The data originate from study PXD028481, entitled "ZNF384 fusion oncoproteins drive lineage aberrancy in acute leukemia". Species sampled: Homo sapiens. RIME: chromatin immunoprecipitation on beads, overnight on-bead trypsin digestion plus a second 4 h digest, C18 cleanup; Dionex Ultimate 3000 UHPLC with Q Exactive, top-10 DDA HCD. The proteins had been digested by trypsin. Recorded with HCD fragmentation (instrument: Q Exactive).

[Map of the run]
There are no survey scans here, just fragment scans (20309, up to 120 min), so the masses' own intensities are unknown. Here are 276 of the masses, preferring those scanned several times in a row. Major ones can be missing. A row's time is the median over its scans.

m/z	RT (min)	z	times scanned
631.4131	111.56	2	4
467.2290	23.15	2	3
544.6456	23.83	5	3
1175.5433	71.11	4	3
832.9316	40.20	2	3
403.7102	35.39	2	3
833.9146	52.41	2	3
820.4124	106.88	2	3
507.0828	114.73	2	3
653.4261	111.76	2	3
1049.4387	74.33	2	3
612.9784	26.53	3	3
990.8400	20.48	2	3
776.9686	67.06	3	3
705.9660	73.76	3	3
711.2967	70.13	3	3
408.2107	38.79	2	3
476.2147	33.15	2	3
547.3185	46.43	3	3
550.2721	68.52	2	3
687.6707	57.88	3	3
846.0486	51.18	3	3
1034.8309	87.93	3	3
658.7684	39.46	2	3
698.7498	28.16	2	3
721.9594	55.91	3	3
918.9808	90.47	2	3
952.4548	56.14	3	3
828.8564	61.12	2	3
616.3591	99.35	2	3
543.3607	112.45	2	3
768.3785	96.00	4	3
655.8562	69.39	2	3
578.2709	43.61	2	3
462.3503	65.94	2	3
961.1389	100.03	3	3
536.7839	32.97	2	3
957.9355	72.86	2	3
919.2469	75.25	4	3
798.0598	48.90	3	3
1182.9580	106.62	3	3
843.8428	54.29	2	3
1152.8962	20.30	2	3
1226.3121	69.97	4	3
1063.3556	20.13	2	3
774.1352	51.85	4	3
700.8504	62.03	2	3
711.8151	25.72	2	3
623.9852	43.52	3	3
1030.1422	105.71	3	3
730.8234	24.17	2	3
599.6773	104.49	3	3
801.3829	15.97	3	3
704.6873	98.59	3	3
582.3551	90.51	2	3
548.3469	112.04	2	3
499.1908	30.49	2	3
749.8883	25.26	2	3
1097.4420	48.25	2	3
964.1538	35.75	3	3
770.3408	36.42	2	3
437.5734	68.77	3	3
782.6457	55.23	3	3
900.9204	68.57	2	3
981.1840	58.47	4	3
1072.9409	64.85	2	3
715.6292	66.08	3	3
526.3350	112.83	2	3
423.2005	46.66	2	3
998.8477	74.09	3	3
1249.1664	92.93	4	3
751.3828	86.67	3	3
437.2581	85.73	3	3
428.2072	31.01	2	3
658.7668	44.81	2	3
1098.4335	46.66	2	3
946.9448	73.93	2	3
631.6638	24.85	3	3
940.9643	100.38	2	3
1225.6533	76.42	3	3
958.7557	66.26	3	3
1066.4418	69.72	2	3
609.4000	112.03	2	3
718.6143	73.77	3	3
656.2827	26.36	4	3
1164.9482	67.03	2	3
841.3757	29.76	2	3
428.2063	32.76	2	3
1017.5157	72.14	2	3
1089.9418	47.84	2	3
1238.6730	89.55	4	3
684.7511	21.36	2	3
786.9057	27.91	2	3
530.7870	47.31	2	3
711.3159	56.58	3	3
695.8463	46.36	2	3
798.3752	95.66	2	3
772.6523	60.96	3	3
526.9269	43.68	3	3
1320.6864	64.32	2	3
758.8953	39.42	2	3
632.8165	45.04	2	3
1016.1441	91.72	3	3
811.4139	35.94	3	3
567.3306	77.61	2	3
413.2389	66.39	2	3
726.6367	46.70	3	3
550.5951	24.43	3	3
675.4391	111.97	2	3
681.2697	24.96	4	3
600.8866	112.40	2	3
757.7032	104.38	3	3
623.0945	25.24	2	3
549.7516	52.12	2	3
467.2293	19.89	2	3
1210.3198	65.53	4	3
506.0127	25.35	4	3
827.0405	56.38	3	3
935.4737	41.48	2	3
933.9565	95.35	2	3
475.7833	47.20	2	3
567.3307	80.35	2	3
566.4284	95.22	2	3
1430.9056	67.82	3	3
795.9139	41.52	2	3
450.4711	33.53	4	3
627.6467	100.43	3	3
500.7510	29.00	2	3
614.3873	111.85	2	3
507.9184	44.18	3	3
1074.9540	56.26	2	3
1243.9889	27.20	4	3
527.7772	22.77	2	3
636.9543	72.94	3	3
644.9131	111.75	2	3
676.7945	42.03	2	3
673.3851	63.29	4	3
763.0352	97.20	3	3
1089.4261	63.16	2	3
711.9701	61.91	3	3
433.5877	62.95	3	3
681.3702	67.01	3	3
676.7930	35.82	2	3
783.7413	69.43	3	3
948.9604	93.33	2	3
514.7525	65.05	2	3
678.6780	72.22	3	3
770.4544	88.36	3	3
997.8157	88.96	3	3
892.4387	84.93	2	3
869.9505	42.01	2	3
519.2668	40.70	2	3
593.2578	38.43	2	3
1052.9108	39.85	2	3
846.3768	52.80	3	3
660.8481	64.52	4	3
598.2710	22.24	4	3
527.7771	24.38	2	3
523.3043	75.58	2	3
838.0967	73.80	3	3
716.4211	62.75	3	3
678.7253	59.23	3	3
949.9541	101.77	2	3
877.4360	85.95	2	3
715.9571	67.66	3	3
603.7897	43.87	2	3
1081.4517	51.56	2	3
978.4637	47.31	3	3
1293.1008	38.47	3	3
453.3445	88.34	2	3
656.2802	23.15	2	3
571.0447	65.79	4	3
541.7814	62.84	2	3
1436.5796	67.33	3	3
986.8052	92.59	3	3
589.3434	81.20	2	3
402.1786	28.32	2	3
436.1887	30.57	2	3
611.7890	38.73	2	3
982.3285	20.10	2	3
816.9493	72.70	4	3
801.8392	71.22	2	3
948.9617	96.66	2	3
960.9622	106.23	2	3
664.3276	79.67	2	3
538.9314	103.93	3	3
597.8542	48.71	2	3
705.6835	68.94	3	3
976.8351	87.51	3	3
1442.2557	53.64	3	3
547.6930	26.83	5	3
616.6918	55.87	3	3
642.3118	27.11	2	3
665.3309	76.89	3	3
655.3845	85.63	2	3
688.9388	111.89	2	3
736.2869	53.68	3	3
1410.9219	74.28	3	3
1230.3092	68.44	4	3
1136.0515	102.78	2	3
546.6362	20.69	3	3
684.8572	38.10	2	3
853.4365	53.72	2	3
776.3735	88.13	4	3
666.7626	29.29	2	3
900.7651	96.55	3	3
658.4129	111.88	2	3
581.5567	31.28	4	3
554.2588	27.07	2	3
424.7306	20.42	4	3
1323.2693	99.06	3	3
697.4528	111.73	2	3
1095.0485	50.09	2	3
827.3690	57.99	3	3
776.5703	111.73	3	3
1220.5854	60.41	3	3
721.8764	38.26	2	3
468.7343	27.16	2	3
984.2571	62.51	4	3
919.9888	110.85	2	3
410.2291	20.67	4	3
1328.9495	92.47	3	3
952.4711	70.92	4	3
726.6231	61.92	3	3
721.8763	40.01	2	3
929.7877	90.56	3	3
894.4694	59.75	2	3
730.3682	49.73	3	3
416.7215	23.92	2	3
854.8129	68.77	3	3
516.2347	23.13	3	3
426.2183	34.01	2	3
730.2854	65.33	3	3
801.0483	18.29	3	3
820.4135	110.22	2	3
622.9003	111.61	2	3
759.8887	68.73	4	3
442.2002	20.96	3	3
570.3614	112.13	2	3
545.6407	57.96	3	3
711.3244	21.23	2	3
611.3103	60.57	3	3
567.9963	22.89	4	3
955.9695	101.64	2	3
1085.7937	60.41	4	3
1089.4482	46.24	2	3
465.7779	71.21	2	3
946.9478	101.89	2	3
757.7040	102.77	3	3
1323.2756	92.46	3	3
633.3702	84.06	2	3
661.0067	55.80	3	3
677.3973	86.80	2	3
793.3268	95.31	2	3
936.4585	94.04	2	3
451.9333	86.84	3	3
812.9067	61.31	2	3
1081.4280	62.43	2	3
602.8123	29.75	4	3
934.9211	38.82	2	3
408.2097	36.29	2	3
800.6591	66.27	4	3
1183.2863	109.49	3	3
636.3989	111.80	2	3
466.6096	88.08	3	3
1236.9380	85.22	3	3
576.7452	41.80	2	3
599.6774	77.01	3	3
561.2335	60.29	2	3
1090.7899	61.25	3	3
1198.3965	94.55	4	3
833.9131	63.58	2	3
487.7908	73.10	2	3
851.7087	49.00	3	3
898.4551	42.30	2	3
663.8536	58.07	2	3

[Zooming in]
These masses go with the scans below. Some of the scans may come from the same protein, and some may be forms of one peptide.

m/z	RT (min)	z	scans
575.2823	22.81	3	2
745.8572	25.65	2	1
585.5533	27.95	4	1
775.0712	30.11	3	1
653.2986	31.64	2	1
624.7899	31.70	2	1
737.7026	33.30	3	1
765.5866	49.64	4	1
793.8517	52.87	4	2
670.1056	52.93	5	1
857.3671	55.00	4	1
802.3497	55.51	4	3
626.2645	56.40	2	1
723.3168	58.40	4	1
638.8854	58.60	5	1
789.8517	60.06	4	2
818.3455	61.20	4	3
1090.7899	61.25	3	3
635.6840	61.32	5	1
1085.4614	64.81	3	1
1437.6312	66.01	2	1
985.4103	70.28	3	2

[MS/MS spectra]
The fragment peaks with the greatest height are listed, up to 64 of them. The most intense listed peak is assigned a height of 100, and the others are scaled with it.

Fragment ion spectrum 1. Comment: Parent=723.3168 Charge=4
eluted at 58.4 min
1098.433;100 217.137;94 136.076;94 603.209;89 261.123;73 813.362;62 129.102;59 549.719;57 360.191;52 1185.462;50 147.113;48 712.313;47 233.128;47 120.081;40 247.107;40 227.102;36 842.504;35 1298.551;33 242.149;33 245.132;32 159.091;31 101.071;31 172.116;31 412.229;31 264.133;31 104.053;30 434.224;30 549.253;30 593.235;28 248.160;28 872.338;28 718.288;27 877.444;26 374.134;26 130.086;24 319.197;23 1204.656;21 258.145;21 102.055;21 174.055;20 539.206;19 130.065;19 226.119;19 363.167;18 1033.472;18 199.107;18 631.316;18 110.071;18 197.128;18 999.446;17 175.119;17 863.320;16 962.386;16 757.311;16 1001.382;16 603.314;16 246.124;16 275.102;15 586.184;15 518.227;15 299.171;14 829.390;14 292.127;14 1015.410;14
Best candidate: MLESGLPEM[Oxidation]NDPYVLSPEDDDDHQK [0.98]
Source protein: Zinc finger protein 384 (ZNF384, Q8TF68)
Ion assignments: 101.071: Imm-Q; 102.055: Imm-E; 104.053: Imm-M; 110.071: Imm-H; 129.102: y1-H2O; 130.086: y1-NH3; 136.076: Imm-Y; 147.113: y1; 217.137: a2; 245.132: b2; 258.145: y2-NH3; 264.133: y4^2; 360.191: int PYV; 412.229: y3; 518.227: b5; 549.719: y9^2; 593.235: y10^2; 603.209: int PEM[Oxidation]ND; 603.314: a6; 631.316: b6; 757.311: y6; 872.338: y7; 1001.382: y8; 1098.433: y9; 1185.462: y10; 1298.551: y11

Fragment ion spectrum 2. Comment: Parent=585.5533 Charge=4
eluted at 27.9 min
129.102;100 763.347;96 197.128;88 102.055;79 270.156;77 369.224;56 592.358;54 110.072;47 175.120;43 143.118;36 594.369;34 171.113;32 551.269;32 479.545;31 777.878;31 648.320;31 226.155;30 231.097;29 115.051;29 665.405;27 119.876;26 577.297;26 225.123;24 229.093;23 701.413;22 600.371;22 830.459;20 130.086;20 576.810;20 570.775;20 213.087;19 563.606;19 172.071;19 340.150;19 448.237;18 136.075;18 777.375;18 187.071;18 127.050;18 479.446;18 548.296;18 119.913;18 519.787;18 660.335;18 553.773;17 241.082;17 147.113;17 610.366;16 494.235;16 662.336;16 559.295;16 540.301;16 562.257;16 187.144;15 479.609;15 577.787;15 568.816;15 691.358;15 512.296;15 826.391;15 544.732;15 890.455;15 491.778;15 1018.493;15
Best candidate: unknown

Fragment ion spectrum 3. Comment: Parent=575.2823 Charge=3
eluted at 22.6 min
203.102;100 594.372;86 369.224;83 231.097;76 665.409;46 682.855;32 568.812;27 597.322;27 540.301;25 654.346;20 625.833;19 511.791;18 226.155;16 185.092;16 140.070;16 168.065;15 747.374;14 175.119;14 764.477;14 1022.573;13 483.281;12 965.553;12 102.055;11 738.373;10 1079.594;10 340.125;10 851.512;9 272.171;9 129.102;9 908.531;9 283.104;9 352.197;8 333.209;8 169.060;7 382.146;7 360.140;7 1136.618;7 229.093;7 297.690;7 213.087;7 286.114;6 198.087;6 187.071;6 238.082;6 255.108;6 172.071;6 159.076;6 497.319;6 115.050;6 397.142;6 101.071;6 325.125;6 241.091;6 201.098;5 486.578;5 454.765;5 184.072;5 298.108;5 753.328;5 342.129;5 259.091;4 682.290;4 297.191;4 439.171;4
Best candidate: TEEGGGGGGGGGSVAPKPPR [0.99]
Source protein: Zinc finger protein 384 (ZNF384, Q8TF68)
Ion assignments: 102.055: Imm-E; 115.050: int GG; 159.076: int EG-CO; 169.060: int EG-H2O; 172.071: int GGG; 175.119: y1; 187.071: int EG; 203.102: a2; 213.087: b2-H2O; 226.155: int PK; 229.093: int GGGG; 231.097: b2; 259.091: int EE; 272.171: y2; 297.191: int APK; 297.690: y5^2; 333.209: y6^2; 342.129: b3-H2O; 352.197: y3-NH3; 360.140: b3; 369.224: y3; 454.765: y9^2; 483.281: y10^2; 497.319: y4; 511.791: y11^2; 540.301: y12^2; 568.812: y13^2; 594.372: y5; 597.322: y14^2; 625.833: y15^2; 654.346: y16^2; 665.409: y6; 682.855: y17^2; 738.373: y18-H2O^2; 747.374: y18^2; 764.477: y7; 851.512: y8; 908.531: y9; 965.553: y10; 1022.573: y11; 1079.594: y12; 1136.618: y13

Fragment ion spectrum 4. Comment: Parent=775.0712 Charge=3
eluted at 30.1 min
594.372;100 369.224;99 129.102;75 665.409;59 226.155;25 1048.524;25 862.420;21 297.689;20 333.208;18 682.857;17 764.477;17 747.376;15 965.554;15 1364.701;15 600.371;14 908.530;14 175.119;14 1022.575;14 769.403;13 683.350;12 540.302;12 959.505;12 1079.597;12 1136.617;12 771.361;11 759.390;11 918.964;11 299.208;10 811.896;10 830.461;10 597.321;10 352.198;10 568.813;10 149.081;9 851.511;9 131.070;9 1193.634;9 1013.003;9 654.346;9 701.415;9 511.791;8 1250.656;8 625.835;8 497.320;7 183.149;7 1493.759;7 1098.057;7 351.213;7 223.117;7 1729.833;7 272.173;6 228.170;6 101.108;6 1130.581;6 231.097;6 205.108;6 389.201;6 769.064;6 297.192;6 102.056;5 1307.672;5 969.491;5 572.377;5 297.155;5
Compared with scan 3, the neutral mass is about 599.37 Da heavier. Shared peaks include scan 3's y12^2, y13, y13^2, y14^2, y15^2, y16^2, y17^2 and y18^2. Moved by the same mass: scan 3's b2 to 830.461 (b8 here), b3 to 959.505 (b9 here).
Best candidate: KVASTLTEEGGGGGGGGGSVAPKPPR [0.99]
Source protein: Zinc finger protein 384 (ZNF384, Q8TF68)
Ion assignments: 101.108: a1; 102.056: Imm-E; 175.119: y1; 226.155: int PK; 228.170: b2; 231.097: int TE; 272.173: y2; 297.192: int APK; 297.689: y5^2; 299.208: b3; 333.208: y6^2; 351.213: b7^2; 352.198: y3-NH3; 369.224: y3; 497.320: y4; 511.791: y11^2; 540.302: y12^2; 568.813: y13^2; 572.377: a6; 594.372: y5; 597.321: y14^2; 600.371: b6; 625.835: y15^2; 654.346: y16^2; 665.409: y6; 682.857: y17^2; 701.415: b7; 747.376: y18^2; 764.477: y7; 769.064: parent-H2O^3; 769.403: parent-NH3^3; 771.361: b19-H2O^2; 811.896: y19^2; 830.461: b8; 851.511: y8; 862.420: y20^2; 908.530: y9; 918.964: y21^2; 959.505: b9; 965.554: y10; 969.491: y22^2; 1013.003: y23^2; 1022.575: y11; 1048.524: y24^2; 1079.597: y12; 1098.057: y25^2; 1136.617: y13; 1193.634: y14; 1250.656: y15; 1307.672: y16; 1364.701: y17; 1729.833: b21

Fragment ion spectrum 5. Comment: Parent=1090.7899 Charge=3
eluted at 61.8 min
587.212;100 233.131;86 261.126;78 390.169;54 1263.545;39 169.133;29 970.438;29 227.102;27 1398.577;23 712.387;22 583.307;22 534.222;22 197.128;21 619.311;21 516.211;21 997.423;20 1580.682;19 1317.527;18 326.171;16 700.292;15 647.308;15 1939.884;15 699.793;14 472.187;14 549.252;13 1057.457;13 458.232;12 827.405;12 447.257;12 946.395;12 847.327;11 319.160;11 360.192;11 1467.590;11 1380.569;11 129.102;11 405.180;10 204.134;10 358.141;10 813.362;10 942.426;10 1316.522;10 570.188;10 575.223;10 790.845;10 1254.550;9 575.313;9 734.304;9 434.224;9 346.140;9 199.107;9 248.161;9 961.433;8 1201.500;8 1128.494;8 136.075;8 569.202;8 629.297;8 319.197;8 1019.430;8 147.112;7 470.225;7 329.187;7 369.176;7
Best candidate: M[Oxidation]LESGLPEMNDPYVLS[Phospho]PEDDDDHQKDGK [0.99]
Source protein: Zinc finger protein 384 (ZNF384, Q8TF68)
Ion assignments: 129.102: y1-H2O; 136.075: Imm-Y; 147.112: y1; 197.128: b2-CH4SO; 199.107: int PE-CO; 204.134: y2; 227.102: int PE; 233.131: a2; 261.126: b2; 319.160: y3; 326.171: b3-CH4SO; 358.141: int PEM; 360.192: int PYV; 390.169: b3; 447.257: y4; 470.225: b5-CH4SO; 472.187: int PEMN; 516.211: b5-H2O; 534.222: b5; 575.313: y5; 583.307: b6-CH4SO; 587.212: int PEMND; 619.311: a6; 629.297: b6-H2O; 647.308: b6; 699.793: y12^2; 700.292: y12^2 13C; 734.304: y13-H3PO4^2; 790.845: y14-H3PO4^2; 827.405: y7; 942.426: y8; 970.438: y17-H3PO4^2; 1019.430: y17^2; 1057.457: y9; 1263.545: y22-H3PO4^2; 1380.569: y12-H2O; 1398.577: y12; 1467.590: y13-H3PO4; 1580.682: y14-H3PO4; 1939.884: y17-H3PO4

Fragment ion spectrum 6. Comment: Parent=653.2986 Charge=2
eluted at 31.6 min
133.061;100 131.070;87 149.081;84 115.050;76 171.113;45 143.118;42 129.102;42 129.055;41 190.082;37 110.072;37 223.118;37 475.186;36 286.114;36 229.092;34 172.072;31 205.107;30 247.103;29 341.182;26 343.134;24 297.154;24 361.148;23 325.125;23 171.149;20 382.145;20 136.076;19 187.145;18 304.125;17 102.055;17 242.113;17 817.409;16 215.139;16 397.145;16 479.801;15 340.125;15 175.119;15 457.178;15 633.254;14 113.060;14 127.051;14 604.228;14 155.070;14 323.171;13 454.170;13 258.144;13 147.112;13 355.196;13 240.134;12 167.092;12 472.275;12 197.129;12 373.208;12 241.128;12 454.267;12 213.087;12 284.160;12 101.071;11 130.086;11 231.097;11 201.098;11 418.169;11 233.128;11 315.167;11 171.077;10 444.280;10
Best candidate: VASTLTEEGGGGGGGG [0.99]
Source protein: Zinc finger protein 384 (ZNF384, Q8TF68)
Ion assignments: 102.055: Imm-E; 115.050: y2-H2O; 133.061: y2; 143.118: a2; 171.113: b2; 172.072: y3-H2O; 190.082: y3; 229.092: y4-H2O; 240.134: b3-H2O; 247.103: y4; 258.144: b3; 304.125: y5; 341.182: b4-H2O; 361.148: y6; 373.208: int ASTL; 418.169: y7; 444.280: a5; 454.267: b5-H2O; 472.275: b5; 475.186: y8; 604.228: y9

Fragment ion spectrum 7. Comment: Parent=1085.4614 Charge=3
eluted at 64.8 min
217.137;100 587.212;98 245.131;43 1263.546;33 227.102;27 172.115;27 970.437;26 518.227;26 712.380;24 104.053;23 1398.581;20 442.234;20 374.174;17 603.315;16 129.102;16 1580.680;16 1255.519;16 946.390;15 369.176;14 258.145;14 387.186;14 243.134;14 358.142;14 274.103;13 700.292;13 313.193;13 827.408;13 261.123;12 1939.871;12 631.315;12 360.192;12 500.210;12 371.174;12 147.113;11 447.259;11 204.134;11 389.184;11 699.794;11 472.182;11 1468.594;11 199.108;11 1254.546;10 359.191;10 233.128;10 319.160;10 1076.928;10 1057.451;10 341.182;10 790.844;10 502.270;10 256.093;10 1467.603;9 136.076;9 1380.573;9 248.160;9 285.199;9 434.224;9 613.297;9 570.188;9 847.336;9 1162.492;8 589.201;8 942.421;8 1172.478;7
Relative to scan 5, this peptide measures about 15.99 Da lighter. Shared peaks include scan 5's y2, y3, y4, y7, y8, y9, y12 and y12^2. Shifted by that mass: scan 5's b3 to 374.174, b5 to 518.227, b6 to 631.315.
Best candidate: MLESGLPEMNDPYVLS[Phospho]PEDDDDHQKDGK [0.99]
Source protein: Zinc finger protein 384 (ZNF384, Q8TF68)
Ion assignments: 104.053: Imm-M; 129.102: y1-H2O; 136.076: Imm-Y; 147.113: y1; 199.108: int PE-CO; 204.134: y2; 217.137: a2; 227.102: int PE; 233.128: int PY-CO; 243.134: int LE; 245.131: b2; 256.093: int ESG-H2O; 258.145: int SGL; 261.123: int PY; 274.103: int ESG; 319.160: y3; 358.142: int PEM; 360.192: int PYV; 374.174: b3; 387.186: int LESG; 447.259: y4; 472.182: int PEMN; 500.210: b5-H2O; 518.227: b5; 587.212: int PEMND; 603.315: a6; 613.297: b6-H2O; 631.315: b6; 699.794: y12^2; 700.292: y12^2 13C; 712.380: y6; 790.844: y14-H3PO4^2; 827.408: y7; 942.421: y8; 970.437: b9-H2O; 1057.451: y9; 1076.928: y18^2; 1172.478: y10; 1263.546: y22-H3PO4^2; 1380.573: y12-H2O; 1398.581: y12; 1467.603: y13-H3PO4; 1468.594: b25^2; 1580.680: y14-H3PO4; 1939.871: y17-H3PO4

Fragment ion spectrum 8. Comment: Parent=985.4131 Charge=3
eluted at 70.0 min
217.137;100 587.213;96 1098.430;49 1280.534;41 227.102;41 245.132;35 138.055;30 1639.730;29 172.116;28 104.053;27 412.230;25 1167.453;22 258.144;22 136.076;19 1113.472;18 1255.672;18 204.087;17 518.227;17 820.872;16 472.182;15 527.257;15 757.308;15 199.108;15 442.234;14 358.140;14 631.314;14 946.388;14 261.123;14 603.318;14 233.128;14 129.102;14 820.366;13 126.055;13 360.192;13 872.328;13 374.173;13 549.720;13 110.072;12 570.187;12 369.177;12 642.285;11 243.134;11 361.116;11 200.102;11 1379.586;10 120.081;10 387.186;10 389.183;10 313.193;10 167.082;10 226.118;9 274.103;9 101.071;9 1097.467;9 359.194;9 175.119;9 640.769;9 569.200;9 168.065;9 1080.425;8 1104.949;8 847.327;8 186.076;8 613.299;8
Relative to scan 7, the neutral mass is about 300.14 Da lighter. The peaks in common include that scan's b2, b3, b5 and b6. Moved by the same mass: that scan's y6 to 412.230 (y3 here), y7 to 527.257 (y4 here), y8 to 642.285 (y5 here), y9 to 757.308 (y6 here), y12 to 1098.430 (y9 here).
Best candidate: MLESGLPEMNDPYVLS[Phospho]PEDDDDHQK [0.99]
Source protein: Zinc finger protein 384 (ZNF384, Q8TF68)
Ion assignments: 101.071: Imm-Q; 104.053: Imm-M; 110.072: Imm-H; 129.102: y1-H2O; 136.076: Imm-Y; 199.108: int PE-CO; 217.137: a2; 227.102: int PE; 233.128: int PY-CO; 243.134: int LE; 245.132: b2; 258.144: y2-NH3; 261.123: int PY; 274.103: int ESG; 358.140: int PEM; 360.192: int PYV; 361.116: int MND; 374.173: b3; 387.186: int LESG; 412.230: y3; 472.182: int PEMN; 518.227: b5; 527.257: y4; 549.720: y9^2; 587.213: int PEMND; 603.318: a6; 613.299: b6-H2O; 631.314: b6; 640.769: y11-H3PO4^2; 642.285: y5; 757.308: y6; 820.366: y14-H3PO4^2; 820.872: y14-H3PO4^2 13C; 1080.425: y9-H2O; 1098.430: y9; 1113.472: y19-H3PO4^2; 1167.453: y10-H3PO4; 1280.534: y11-H3PO4; 1639.730: y14-H3PO4

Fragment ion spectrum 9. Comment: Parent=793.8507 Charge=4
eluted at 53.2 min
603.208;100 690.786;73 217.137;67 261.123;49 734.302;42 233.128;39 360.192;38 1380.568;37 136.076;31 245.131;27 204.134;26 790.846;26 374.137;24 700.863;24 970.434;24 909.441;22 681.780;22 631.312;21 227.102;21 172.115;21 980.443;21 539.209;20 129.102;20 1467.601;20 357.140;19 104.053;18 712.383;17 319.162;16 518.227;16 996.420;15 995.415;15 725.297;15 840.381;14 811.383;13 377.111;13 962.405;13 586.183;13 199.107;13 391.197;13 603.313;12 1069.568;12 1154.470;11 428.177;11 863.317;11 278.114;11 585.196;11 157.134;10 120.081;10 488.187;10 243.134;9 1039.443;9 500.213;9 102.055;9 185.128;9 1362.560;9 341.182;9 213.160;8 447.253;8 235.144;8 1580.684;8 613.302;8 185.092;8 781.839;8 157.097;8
Best candidate: MLESGLPEM[Oxidation]NDPYVLSPEDD[Dehydrated]DDHQKDGK [0.25]; or MLESGLPEM[Oxidation]NDPYVLSPEDDD[Dehydrated]DHQKDGK [0.25]; or MLESGLPEM[Oxidation]NDPYVLSPEDDDD[Dehydrated]HQKDGK [0.25]; or MLESGLPEM[Oxidation]NDPYVLSPED[Dehydrated]DDDHQKDGK [0.05]
The fragments leave the site open.
Source protein: Zinc finger protein 384 (ZNF384, Q8TF68)
Ion assignments under the best match: 102.055: Imm-E; 104.053: Imm-M; 129.102: y1-H2O; 136.076: Imm-Y; 157.097: int SP-CO; 185.092: int SP; 199.107: int PE-CO; 204.134: y2; 213.160: int VL; 217.137: a2; 227.102: int PE; 233.128: int PY-CO; 243.134: int LE; 245.131: b2; 261.123: int PY; 319.162: y3; 360.192: int PYV; 374.137: int PEM[Oxidation]; 377.111: int M[Oxidation]ND; 447.253: y4; 500.213: b5-H2O; 518.227: b5; 603.208: int PEM[Oxidation]ND; 603.313: a6; 613.302: b6-H2O; 631.312: b6; 681.780: y12-H2O^2; 690.786: y12^2; 725.297: y13-H2O^2; 734.302: y13^2; 781.839: y14-H2O^2; 790.846: y14^2; 840.381: y15^2; 970.434: y17^2; 1039.443: y9; 1154.470: y10; 1362.560: y12-H2O; 1380.568: y12; 1467.601: y13; 1580.684: y14

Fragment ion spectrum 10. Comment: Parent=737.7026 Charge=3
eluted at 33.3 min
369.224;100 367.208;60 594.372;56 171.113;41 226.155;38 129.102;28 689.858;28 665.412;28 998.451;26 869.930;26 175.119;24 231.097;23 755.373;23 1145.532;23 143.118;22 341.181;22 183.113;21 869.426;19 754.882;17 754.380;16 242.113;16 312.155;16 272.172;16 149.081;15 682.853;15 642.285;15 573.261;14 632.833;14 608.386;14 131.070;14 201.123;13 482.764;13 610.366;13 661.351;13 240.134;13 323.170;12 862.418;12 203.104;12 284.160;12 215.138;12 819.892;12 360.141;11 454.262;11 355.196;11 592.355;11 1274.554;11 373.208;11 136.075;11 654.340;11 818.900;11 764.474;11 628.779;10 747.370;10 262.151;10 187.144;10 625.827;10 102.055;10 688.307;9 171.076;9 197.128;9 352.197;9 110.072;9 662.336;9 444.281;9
Best candidate: unidentified

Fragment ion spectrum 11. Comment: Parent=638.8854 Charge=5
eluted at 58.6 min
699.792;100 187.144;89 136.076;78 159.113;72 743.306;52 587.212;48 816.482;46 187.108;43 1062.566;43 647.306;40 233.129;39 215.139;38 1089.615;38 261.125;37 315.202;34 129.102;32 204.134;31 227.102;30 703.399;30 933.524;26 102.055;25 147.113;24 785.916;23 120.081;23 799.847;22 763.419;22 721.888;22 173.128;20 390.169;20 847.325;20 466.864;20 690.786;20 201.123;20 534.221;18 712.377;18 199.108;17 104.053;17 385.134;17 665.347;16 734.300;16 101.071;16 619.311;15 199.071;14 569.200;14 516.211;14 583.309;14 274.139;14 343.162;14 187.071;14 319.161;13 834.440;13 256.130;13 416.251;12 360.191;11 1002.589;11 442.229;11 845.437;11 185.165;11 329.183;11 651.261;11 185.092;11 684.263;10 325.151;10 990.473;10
Compared with scan 5, the neutral mass is about 79.96 Da lighter. Recurring here: scan 5's b2, b3, b5, b6, y1, y2, y3 and y12^2.
Best candidate: M[Oxidation]LESGLPEMNDPYVLSPEDDDDHQKDGK [0.90]
Source protein: Zinc finger protein 384 (ZNF384, Q8TF68)
Ion assignments: 101.071: Imm-Q; 102.055: Imm-E; 104.053: Imm-M; 129.102: y1-H2O; 136.076: Imm-Y; 147.113: y1; 187.108: y2-NH3; 204.134: y2; 233.129: a2; 261.125: b2; 319.161: y3; 360.191: int PYV; 390.169: b3; 466.864: y12^3; 516.211: b5-H2O; 534.221: b5; 583.309: b6-CH4SO; 587.212: int PEMND; 619.311: a6; 647.306: b6; 651.261: y11^2; 684.263: int PEMNDP; 690.786: y12-H2O^2; 699.792: y12^2; 712.377: y6; 734.300: y13-H2O^2; 743.306: y13^2; 799.847: y14^2

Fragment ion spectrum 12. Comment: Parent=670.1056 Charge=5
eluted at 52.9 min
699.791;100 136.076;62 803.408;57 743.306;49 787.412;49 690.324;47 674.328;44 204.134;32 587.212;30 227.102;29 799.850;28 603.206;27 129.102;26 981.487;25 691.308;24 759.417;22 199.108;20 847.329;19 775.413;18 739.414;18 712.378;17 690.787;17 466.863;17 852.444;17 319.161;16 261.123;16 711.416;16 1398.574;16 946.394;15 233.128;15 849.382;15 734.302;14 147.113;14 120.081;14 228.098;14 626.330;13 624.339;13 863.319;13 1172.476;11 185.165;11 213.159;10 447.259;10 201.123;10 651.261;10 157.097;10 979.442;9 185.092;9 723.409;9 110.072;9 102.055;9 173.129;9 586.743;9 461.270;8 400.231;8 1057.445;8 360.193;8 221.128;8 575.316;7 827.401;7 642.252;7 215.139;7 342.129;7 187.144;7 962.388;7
Compared with scan 11, this peptide measures about 156.10 Da heavier. Recurring here: that scan's y2, y3, y6, y11^2, y12^2, y12^3, y13^2 and y14^2.
Best candidate: RMLESGLPEM[Oxidation]NDPYVLSPEDDDDHQKDGK [0.60]; or RM[Oxidation]LESGLPEMNDPYVLSPEDDDDHQKDGK [0.40]
The fragments leave the site open.
Source protein: Zinc finger protein 384 (ZNF384, Q8TF68)
Ion assignments under the best match: 102.055: Imm-E; 110.072: Imm-H; 129.102: y1-H2O; 136.076: Imm-Y; 147.113: y1; 157.097: int SP-CO; 173.129: int LS-CO; 185.092: int SP; 185.165: int VL-CO; 199.108: int PE-CO; 201.123: int LS; 204.134: y2; 213.159: int VL; 227.102: int PE; 233.128: int PY-CO; 261.123: int PY; 319.161: y3; 342.129: int PED; 360.193: int PYV; 447.259: y4; 466.863: y12^3; 575.316: y5; 586.743: y10^2; 603.206: int PEM[Oxidation]ND; 651.261: y11^2; 674.328: b6; 690.787: y12-H2O^2; 699.791: y12^2; 712.378: y6; 734.302: y13-H2O^2; 743.306: y13^2; 759.417: a7; 787.412: b7; 799.850: y14^2; 827.401: y7; 849.382: y15^2; 979.442: y17^2; 1057.445: y9; 1172.476: y10; 1398.574: y12

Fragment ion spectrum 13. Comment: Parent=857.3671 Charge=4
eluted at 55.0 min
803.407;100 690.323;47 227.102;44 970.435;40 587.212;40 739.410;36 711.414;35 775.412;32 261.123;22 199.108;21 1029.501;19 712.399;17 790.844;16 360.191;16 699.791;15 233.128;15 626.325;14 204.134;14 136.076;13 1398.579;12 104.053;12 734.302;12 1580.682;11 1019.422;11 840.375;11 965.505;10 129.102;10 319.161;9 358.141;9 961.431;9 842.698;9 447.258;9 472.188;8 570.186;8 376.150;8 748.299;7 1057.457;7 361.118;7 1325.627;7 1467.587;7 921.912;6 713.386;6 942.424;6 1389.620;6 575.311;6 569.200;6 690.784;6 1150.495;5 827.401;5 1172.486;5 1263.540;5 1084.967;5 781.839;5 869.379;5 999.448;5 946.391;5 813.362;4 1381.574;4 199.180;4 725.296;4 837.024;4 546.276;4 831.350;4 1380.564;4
Against scan 5, this peptide measures about 156.09 Da heavier. Shared peaks include that scan's y4, y5, y7, y8, y9, y12, y12^2 and y17^2. Moved by the same mass: that scan's b5 to 690.323 (b6 here), b6 to 803.407 (b7 here).
Best candidate: RM[Oxidation]LESGLPEMNDPYVLS[Phospho]PEDDDDHQKDGK [0.99]
Source protein: Zinc finger protein 384 (ZNF384, Q8TF68)
Ion assignments: 104.053: Imm-M; 129.102: y1-H2O; 136.076: Imm-Y; 199.108: int PE-CO; 204.134: y2; 227.102: int PE; 233.128: int PY-CO; 261.123: int PY; 319.161: y3; 358.141: int PEM; 360.191: int PYV; 361.118: int MND; 376.150: int DPY; 447.258: y4; 472.188: int PEMN; 546.276: b4; 575.311: y5; 587.212: int PEMND; 626.325: b6-CH4SO; 690.323: b6; 690.784: y12-H2O^2; 699.791: y12^2; 734.302: y13-H3PO4^2; 739.410: b7-CH4SO; 775.412: a7; 790.844: y14-H3PO4^2; 803.407: b7; 827.401: y7; 840.375: y15-H3PO4^2; 921.912: y16-H3PO4^2; 942.424: y8; 965.505: b9-CH4SO; 970.435: y17-H3PO4^2; 1019.422: y17^2; 1029.501: b9; 1057.457: y9; 1084.967: y19-H3PO4^2; 1150.495: y20-H3PO4^2; 1172.486: y10; 1263.540: y22-H3PO4^2; 1380.564: y12-H2O; 1381.574: y12-H2O 13C; 1389.620: b12; 1398.579: y12; 1467.587: y13-H3PO4; 1580.682: y14-H3PO4

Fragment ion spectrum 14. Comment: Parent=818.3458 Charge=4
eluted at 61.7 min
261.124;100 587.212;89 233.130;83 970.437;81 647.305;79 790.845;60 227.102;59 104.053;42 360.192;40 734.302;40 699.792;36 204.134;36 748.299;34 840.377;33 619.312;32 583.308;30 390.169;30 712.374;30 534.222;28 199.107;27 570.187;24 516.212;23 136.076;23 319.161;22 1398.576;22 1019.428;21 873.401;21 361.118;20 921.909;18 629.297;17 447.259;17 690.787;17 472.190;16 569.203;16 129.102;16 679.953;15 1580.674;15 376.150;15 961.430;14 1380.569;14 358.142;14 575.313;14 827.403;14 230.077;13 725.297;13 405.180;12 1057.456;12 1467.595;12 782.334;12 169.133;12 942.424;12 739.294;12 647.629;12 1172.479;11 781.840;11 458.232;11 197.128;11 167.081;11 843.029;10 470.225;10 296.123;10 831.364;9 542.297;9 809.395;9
Same neutral mass as scan 5, at another charge and at about the same time. The peaks in common include scan 5's y4, y5, y7, y8, y9, y12, y12^2 and y17^2.
Best candidate: M[Oxidation]LESGLPEMNDPYVLS[Phospho]PEDDDDHQKDGK [0.99]
Source protein: Zinc finger protein 384 (ZNF384, Q8TF68)
Ion assignments: 104.053: Imm-M; 129.102: y1-H2O; 136.076: Imm-Y; 197.128: b2-CH4SO; 199.107: int PE-CO; 204.134: y2; 227.102: int PE; 230.077: int ND; 233.130: a2; 261.124: b2; 319.161: y3; 358.142: int PEM; 360.192: int PYV; 361.118: int MND; 376.150: int DPY; 390.169: b3; 447.259: y4; 470.225: b5-CH4SO; 516.212: b5-H2O; 534.222: b5; 575.313: y5; 583.308: b6-CH4SO; 587.212: int PEMND; 619.312: a6; 629.297: b6-H2O; 647.305: b6; 679.953: y17^3; 690.787: y12-H2O^2; 699.792: y12^2; 712.374: y6; 734.302: y13-H3PO4^2; 790.845: y14-H3PO4^2; 809.395: y7-H2O; 827.403: y7; 840.377: y15-H3PO4^2; 873.401: b8; 921.909: y16-H3PO4^2; 942.424: y8; 970.437: y17-H3PO4^2; 1019.428: y17^2; 1057.456: y9; 1172.479: y10; 1380.569: y12-H2O; 1398.576: y12; 1467.595: y13-H3PO4; 1580.674: y14-H3PO4

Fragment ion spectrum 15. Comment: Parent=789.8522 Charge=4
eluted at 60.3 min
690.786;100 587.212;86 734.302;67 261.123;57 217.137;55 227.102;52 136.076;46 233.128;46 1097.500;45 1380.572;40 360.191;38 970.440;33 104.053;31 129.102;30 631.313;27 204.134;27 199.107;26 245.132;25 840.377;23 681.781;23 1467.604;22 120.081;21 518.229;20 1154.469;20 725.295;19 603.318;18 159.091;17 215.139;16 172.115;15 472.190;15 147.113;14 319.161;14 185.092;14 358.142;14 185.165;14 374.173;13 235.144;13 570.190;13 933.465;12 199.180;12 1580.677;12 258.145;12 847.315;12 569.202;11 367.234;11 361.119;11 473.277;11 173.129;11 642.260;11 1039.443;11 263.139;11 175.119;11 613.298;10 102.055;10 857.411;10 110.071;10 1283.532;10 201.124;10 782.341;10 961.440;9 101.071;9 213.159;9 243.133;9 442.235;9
Best candidate: MLESGLPEMNDPYVLSPEDDDD[Dehydrated]HQKDGK [0.25]; or MLESGLPEMNDPYVLSPEDD[Dehydrated]DDHQKDGK [0.25]; or MLESGLPEMNDPYVLSPEDDD[Dehydrated]DHQKDGK [0.25]; or MLESGLPEMNDPYVLSPED[Dehydrated]DDDHQKDGK [0.05]
The fragments leave the site open.
Source protein: Zinc finger protein 384 (ZNF384, Q8TF68)
Ion assignments under the best match: 101.071: Imm-Q; 102.055: Imm-E; 104.053: Imm-M; 110.071: Imm-H; 129.102: y1-H2O; 136.076: Imm-Y; 147.113: y1; 173.129: int LS-CO; 185.092: int SP; 185.165: int VL-CO; 199.107: int PE-CO; 201.124: int LS; 204.134: y2; 213.159: int VL; 215.139: int LE-CO; 217.137: a2; 227.102: int PE; 233.128: int PY-CO; 235.144: int YV-CO; 243.133: int LE; 245.132: b2; 258.145: int SGL; 261.123: int PY; 263.139: int YV; 319.161: y3; 358.142: int PEM; 360.191: int PYV; 361.119: int MND; 374.173: b3; 473.277: int PYVL; 518.229: b5; 587.212: int PEMND; 603.318: a6; 613.298: b6-H2O; 631.313: b6; 642.260: y11^2; 681.781: y12-H2O^2; 690.786: y12^2; 725.295: y13-H2O^2; 734.302: y13^2; 840.377: y15^2; 857.411: b8; 961.440: y17-H2O^2; 970.440: y17^2; 1039.443: y9; 1154.469: y10; 1380.572: y12; 1467.604: y13; 1580.677: y14

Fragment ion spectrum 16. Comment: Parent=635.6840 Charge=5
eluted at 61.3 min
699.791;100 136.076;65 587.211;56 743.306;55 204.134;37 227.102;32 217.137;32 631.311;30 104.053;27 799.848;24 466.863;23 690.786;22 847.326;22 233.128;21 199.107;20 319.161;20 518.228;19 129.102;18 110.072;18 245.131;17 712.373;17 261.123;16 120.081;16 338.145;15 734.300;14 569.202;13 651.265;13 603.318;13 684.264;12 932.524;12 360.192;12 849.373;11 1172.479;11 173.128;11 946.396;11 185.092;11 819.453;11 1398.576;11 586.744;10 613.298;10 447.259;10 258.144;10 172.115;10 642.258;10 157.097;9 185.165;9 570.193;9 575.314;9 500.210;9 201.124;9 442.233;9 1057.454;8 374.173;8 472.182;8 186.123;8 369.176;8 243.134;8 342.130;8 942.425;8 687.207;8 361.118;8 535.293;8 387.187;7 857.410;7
Compared with scan 11, the neutral mass is about 16.01 Da lighter. Shared peaks include that scan's y2, y3, y6, y11^2, y12^2, y12^3, y13^2 and y14^2. Shifted by that mass: scan 11's b6 to 631.311.
Best candidate: MLESGLPEMNDPYVLSPEDDDDHQKDGK [0.99]
Source protein: Zinc finger protein 384 (ZNF384, Q8TF68)
Ion assignments: 104.053: Imm-M; 110.072: Imm-H; 129.102: y1-H2O; 136.076: Imm-Y; 157.097: int SP-CO; 173.128: int LS-CO; 185.092: int SP; 186.123: y2-H2O; 199.107: int PE-CO; 201.124: int LS; 204.134: y2; 217.137: a2; 227.102: int PE; 233.128: int PY-CO; 243.134: int LE; 245.131: b2; 258.144: int SGL; 261.123: int PY; 319.161: y3; 342.130: int PED; 360.192: int PYV; 361.118: int MND; 374.173: b3; 387.187: int LESG; 447.259: y4; 466.863: y12^3; 472.182: int PEMN; 518.228: b5; 575.314: y5; 586.744: y10^2; 587.211: int PEMND; 603.318: a6; 613.298: b6-H2O; 631.311: b6; 642.258: y11-H2O^2; 651.265: y11^2; 684.264: int PEMNDP; 687.207: int PEDDDD; 690.786: y12-H2O^2; 699.791: y12^2; 712.373: y6; 734.300: y13-H2O^2; 743.306: y13^2; 799.848: y14^2; 857.410: b8; 942.425: y8; 1057.454: y9; 1172.479: y10; 1398.576: y12

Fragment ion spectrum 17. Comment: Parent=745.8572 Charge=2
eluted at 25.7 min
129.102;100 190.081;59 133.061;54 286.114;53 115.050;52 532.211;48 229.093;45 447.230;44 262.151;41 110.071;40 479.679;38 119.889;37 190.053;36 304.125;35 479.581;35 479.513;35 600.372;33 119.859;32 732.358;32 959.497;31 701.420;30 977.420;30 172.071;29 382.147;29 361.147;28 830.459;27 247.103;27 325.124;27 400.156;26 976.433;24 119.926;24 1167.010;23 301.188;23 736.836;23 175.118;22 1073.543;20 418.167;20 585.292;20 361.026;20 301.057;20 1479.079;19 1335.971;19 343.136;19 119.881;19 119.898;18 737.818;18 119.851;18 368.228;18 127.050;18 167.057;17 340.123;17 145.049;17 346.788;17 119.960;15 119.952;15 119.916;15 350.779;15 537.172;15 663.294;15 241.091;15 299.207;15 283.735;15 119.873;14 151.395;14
Relative to scan 6, this peptide measures about 185.12 Da heavier. Shared peaks include that scan's y2, y3, y4, y5, y6 and y7.
Best candidate: KVASTLTEEGGGGGGGGG [0.99]
Source protein: Zinc finger protein 384 (ZNF384, Q8TF68)
Ion assignments: 115.050: y2-H2O; 133.061: y2; 172.071: y3-H2O; 190.081: y3; 229.093: y4-H2O; 247.103: y4; 299.207: b3; 304.125: y5; 361.147: y6; 368.228: b4-H2O; 418.167: y7; 532.211: y9; 585.292: b13-H2O^2; 600.372: b6; 701.420: b7; 830.459: b8; 959.497: b9; 1073.543: b11

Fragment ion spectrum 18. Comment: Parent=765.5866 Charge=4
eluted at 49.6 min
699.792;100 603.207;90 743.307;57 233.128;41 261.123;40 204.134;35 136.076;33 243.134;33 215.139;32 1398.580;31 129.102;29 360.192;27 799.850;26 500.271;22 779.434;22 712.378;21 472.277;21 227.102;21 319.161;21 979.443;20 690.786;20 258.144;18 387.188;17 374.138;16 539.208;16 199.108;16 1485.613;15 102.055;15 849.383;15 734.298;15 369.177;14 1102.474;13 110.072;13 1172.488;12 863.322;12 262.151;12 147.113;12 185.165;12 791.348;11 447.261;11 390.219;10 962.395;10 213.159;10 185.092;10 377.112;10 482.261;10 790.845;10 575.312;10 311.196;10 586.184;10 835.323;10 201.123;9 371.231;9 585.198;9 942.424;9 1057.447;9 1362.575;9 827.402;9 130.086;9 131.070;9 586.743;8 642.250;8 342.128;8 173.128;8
Relative to scan 11, this peptide measures about 131.07 Da lighter. The peaks in common include scan 11's y1, y2, y3, y6, y12^2, y13^2 and y14^2.
Best candidate: LESGLPEM[Oxidation]NDPYVLSPEDDDDHQKDGK [0.90]
Source protein: Zinc finger protein 384 (ZNF384, Q8TF68)
Ion assignments: 102.055: Imm-E; 110.072: Imm-H; 129.102: y1-H2O; 130.086: y1-NH3; 136.076: Imm-Y; 147.113: y1; 173.128: int LS-CO; 185.092: int SP; 185.165: int VL-CO; 199.108: int PE-CO; 201.123: int LS; 204.134: y2; 213.159: int VL; 215.139: a2; 227.102: int PE; 233.128: int PY-CO; 243.134: b2; 258.144: int SGL; 261.123: int PY; 319.161: y3; 342.128: int PED; 360.192: int PYV; 369.177: b4-H2O; 374.138: int PEM[Oxidation]; 377.112: int M[Oxidation]ND; 387.188: b4; 447.261: y4; 472.277: a5; 482.261: b5-H2O; 500.271: b5; 575.312: y5; 586.743: y10^2; 603.207: int PEM[Oxidation]ND; 690.786: y12-H2O^2; 699.792: y12^2; 712.378: y6; 734.298: y13-H2O^2; 743.307: y13^2; 790.845: y14-H2O^2; 791.348: y14-H2O^2 13C; 799.850: y14^2; 827.402: y7; 849.383: y15^2; 942.424: y8; 979.443: y17^2; 1057.447: y9; 1102.474: b10; 1172.488: y10; 1362.575: b12; 1398.580: y12; 1485.613: y13

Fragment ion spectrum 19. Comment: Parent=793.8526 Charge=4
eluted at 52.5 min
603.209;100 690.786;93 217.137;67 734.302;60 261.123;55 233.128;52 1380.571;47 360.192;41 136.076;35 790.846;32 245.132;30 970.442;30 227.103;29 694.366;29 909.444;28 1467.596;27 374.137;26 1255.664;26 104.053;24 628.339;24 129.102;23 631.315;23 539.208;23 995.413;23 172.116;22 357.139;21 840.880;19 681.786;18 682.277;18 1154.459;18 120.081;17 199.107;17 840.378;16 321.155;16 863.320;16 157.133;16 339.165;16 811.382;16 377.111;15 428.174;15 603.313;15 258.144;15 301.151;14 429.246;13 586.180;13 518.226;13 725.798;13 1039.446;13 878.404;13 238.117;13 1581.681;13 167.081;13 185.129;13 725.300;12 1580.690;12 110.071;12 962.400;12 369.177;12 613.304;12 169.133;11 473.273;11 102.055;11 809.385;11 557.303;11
Against scan 11, the neutral mass is about 18.01 Da lighter. Moved by the same mass, divided by the ion's charge: that scan's y3 to 301.151, y6 to 694.366, y12^2 to 690.786, y13^2 to 734.302, y14^2 to 790.846.
Best candidate: MLESGLPEM[Oxidation]NDPYVLSPEDDDDHQKD[Dehydrated]GK [0.85]
Source protein: Zinc finger protein 384 (ZNF384, Q8TF68)
Ion assignments: 102.055: Imm-E; 104.053: Imm-M; 110.071: Imm-H; 129.102: y1-H2O; 136.076: Imm-Y; 199.107: int PE-CO; 217.137: a2; 227.103: int PE; 233.128: int PY-CO; 245.132: b2; 258.144: int SGL; 261.123: int PY; 301.151: y3; 360.192: int PYV; 374.137: int PEM[Oxidation]; 377.111: int M[Oxidation]ND; 429.246: y4; 473.273: int PYVL; 518.226: b5; 557.303: y5; 603.209: int PEM[Oxidation]ND; 603.313: a6; 613.304: b6-H2O; 631.315: b6; 681.786: y12-H2O^2; 682.277: y12-NH3^2; 690.786: y12^2; 694.366: y6; 725.300: y13-H2O^2; 725.798: y13-NH3^2; 734.302: y13^2; 790.846: y14^2; 809.385: y7; 840.378: y15^2; 840.880: y15^2 13C; 970.442: y17^2; 1039.446: y9; 1154.459: y10; 1380.571: y12; 1467.596: y13; 1580.690: y14; 1581.681: y14 13C

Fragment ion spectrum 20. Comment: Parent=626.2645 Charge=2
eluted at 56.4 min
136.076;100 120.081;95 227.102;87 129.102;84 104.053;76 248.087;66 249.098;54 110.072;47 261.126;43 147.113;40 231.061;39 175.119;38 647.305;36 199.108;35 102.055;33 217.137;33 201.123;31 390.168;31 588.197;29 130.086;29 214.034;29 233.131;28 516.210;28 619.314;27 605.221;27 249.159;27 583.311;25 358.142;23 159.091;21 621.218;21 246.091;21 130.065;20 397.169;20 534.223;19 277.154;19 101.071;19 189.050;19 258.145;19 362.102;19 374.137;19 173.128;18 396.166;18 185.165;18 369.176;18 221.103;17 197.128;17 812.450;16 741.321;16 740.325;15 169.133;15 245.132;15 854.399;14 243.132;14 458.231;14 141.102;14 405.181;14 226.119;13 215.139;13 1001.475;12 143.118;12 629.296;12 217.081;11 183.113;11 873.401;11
Compared with scan 11, the neutral mass is about 1938.88 Da lighter. The peaks in common include scan 11's b2, b3, b5 and b6.
Best candidate: M[Oxidation]LESGLPEMND [0.99]
Source protein: Zinc finger protein 384 (ZNF384, Q8TF68)
Ion assignments: 102.055: Imm-E; 104.053: Imm-M; 197.128: b2-CH4SO; 231.061: y2-NH3; 233.131: a2; 248.087: y2; 258.145: int SGL; 261.126: b2; 358.142: int PEM; 362.102: y3-NH3; 390.168: b3; 516.210: b5-H2O; 534.223: b5; 583.311: b6-CH4SO; 588.197: y5-NH3; 605.221: y5; 619.314: a6; 629.296: b6-H2O; 647.305: b6; 873.401: b8

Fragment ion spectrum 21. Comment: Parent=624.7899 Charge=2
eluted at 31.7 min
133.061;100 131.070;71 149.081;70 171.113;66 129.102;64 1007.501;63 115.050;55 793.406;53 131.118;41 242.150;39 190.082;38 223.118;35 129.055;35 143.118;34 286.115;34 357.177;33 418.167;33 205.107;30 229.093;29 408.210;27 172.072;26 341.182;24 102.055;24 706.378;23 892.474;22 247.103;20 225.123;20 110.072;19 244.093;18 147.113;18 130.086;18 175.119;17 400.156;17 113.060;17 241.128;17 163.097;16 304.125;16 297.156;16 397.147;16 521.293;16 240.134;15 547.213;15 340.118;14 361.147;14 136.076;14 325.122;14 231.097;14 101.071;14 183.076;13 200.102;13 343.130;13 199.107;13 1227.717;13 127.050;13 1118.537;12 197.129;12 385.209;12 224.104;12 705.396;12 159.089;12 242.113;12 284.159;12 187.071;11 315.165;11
Compared with scan 6, the neutral mass is about 57.02 Da lighter. Shared peaks include scan 6's b2, y2, y3, y4, y5, y6 and y7. Shifted by that mass: that scan's y9 to 547.213 (y8 here).
Best candidate: VASTLTEEGGGGGGG [0.99]
Source protein: Zinc finger protein 384 (ZNF384, Q8TF68)
Ion assignments: 102.055: Imm-E; 115.050: y2-H2O; 133.061: y2; 143.118: a2; 171.113: b2; 172.072: y3-H2O; 190.082: y3; 229.093: y4-H2O; 240.134: b3-H2O; 244.093: int EGG; 247.103: y4; 304.125: y5; 341.182: b4-H2O; 361.147: y6; 418.167: y7; 547.213: y8

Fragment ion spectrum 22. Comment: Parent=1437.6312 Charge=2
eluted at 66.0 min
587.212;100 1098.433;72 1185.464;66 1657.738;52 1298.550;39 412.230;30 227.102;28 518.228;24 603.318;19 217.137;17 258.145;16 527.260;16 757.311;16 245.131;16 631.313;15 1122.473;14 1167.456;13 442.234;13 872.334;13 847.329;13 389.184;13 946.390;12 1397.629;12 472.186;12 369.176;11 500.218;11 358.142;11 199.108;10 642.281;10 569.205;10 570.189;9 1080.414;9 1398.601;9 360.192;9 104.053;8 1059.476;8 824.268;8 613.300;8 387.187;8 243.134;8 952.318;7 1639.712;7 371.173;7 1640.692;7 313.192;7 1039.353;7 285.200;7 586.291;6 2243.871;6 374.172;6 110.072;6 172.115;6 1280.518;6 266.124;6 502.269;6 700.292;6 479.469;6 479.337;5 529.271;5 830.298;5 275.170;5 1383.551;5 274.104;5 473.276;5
Against scan 1, this peptide measures about 15.99 Da lighter. The peaks in common include scan 1's b5, b6, y3, y6, y7, y9, y10 and y11.
Best candidate: MLESGLPEMNDPYVLSPEDDDDHQK [0.99]
Source protein: Zinc finger protein 384 (ZNF384, Q8TF68)
Ion assignments: 104.053: Imm-M; 110.072: Imm-H; 199.108: int PE-CO; 217.137: a2; 227.102: int PE; 243.134: int LE; 245.131: b2; 258.145: y2-NH3; 266.124: int HQ; 274.104: int ESG; 275.170: y2; 358.142: int PEM; 360.192: int PYV; 374.172: b3; 387.187: int LESG; 412.230: y3; 472.186: int PEMN; 473.276: int PYVL; 500.218: b5-H2O; 518.228: b5; 527.260: y4; 587.212: int PEMND; 603.318: a6; 613.300: b6-H2O; 631.313: b6; 642.281: y5; 757.311: y6; 872.334: y7; 1080.414: y9-H2O; 1098.433: y9; 1122.473: y19^2; 1167.456: y10-H2O; 1185.464: y10; 1298.550: y11; 1397.629: y12; 1639.712: y14-H2O; 1640.692: y14-NH3; 1657.738: y14

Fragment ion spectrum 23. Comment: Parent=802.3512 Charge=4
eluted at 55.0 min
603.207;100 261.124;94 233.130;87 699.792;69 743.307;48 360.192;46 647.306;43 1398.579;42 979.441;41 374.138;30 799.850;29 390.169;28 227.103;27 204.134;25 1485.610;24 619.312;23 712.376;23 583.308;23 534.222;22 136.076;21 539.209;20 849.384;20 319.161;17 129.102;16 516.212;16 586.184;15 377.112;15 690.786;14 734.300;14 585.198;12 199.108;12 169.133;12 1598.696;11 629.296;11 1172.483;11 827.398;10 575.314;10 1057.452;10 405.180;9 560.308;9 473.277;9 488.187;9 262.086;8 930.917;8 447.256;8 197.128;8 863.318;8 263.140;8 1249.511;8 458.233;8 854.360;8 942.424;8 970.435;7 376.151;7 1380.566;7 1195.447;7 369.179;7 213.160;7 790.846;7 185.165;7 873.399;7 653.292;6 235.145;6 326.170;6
Relative to scan 11, this peptide measures about 15.99 Da heavier. The peaks in common include scan 11's b5, b6, y2, y3, y6, y12^2, y13^2 and y14^2.
Best candidate: M[Oxidation]LESGLPEM[Oxidation]NDPYVLSPEDDDDHQKDGK [0.99]
Source protein: Zinc finger protein 384 (ZNF384, Q8TF68)
Ion assignments: 129.102: y1-H2O; 136.076: Imm-Y; 185.165: int VL-CO; 197.128: b2-CH4SO; 199.108: int PE-CO; 204.134: y2; 213.160: int VL; 227.103: int PE; 233.130: a2; 235.145: int YV-CO; 261.124: b2; 262.086: int M[Oxidation]N; 263.140: int YV; 319.161: y3; 326.170: b3-CH4SO; 360.192: int PYV; 374.138: int PEM[Oxidation]; 376.151: int DPY; 377.112: int M[Oxidation]ND; 390.169: b3; 447.256: y4; 473.277: int PYVL; 516.212: b5-H2O; 534.222: b5; 560.308: int PYVLS; 575.314: y5; 583.308: b6-CH4SO; 603.207: int PEM[Oxidation]ND; 619.312: a6; 629.296: b6-H2O; 647.306: b6; 653.292: y17^3; 690.786: y12-H2O^2; 699.792: y12^2; 712.376: y6; 734.300: y13-H2O^2; 743.307: y13^2; 790.846: y14-H2O^2; 799.850: y14^2; 827.398: y7; 849.384: y15^2; 873.399: b8; 930.917: y16^2; 942.424: y8; 970.435: y17-H2O^2; 979.441: y17^2; 1057.452: y9; 1172.483: y10; 1249.511: b11; 1380.566: b24^2; 1398.579: y12; 1485.610: y13; 1598.696: y14

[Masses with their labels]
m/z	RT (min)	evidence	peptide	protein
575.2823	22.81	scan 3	TEEGGGGGGGGGSVAPKPPR	ZNF384
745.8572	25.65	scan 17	KVASTLTEEGGGGGGGGG	ZNF384
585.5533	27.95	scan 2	not assigned	-
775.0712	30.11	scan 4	KVASTLTEEGGGGGGGGGSVAPKPPR	ZNF384
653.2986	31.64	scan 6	VASTLTEEGGGGGGGG	ZNF384
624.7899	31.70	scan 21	VASTLTEEGGGGGGG	ZNF384
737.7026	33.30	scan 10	not assigned	-
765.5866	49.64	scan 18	LESGLPEM[Oxidation]NDPYVLSPEDDDDHQKDGK	ZNF384
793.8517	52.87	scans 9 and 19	MLESGLPEM[Oxidation]NDPYVLSPEDDDDHQKD[Dehydrated]GK	ZNF384
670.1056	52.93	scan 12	RMLESGLPEM[Oxidation]NDPYVLSPEDDDDHQKDGK (site uncertain)	ZNF384
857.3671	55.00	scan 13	RM[Oxidation]LESGLPEMNDPYVLS[Phospho]PEDDDDHQKDGK	ZNF384
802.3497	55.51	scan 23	M[Oxidation]LESGLPEM[Oxidation]NDPYVLSPEDDDDHQKDGK	ZNF384
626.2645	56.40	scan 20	M[Oxidation]LESGLPEMND	ZNF384
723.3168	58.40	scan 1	MLESGLPEM[Oxidation]NDPYVLSPEDDDDHQK	ZNF384
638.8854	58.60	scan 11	M[Oxidation]LESGLPEMNDPYVLSPEDDDDHQKDGK	ZNF384
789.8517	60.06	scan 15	MLESGLPEMNDPYVLSPEDDDD[Dehydrated]HQKDGK (site uncertain)	ZNF384
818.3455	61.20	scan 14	M[Oxidation]LESGLPEMNDPYVLS[Phospho]PEDDDDHQKDGK	ZNF384
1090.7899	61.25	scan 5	M[Oxidation]LESGLPEMNDPYVLS[Phospho]PEDDDDHQKDGK	ZNF384
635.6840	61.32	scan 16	MLESGLPEMNDPYVLSPEDDDDHQKDGK	ZNF384
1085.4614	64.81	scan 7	MLESGLPEMNDPYVLS[Phospho]PEDDDDHQKDGK	ZNF384
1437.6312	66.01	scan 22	MLESGLPEMNDPYVLSPEDDDDHQK	ZNF384
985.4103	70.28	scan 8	MLESGLPEMNDPYVLS[Phospho]PEDDDDHQK	ZNF384

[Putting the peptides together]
- Scans 1, 3, 4, 5, 6, 7, 8, 9, 11, 12, 13, 14, 15, 16, 17, 18, 19, 20, 21, 22 and 23: 10 peptides of Zinc finger protein 384 (ZNF384, Q8TF68). These scans cover residues 167-192 and 198-226 of its 577 residues.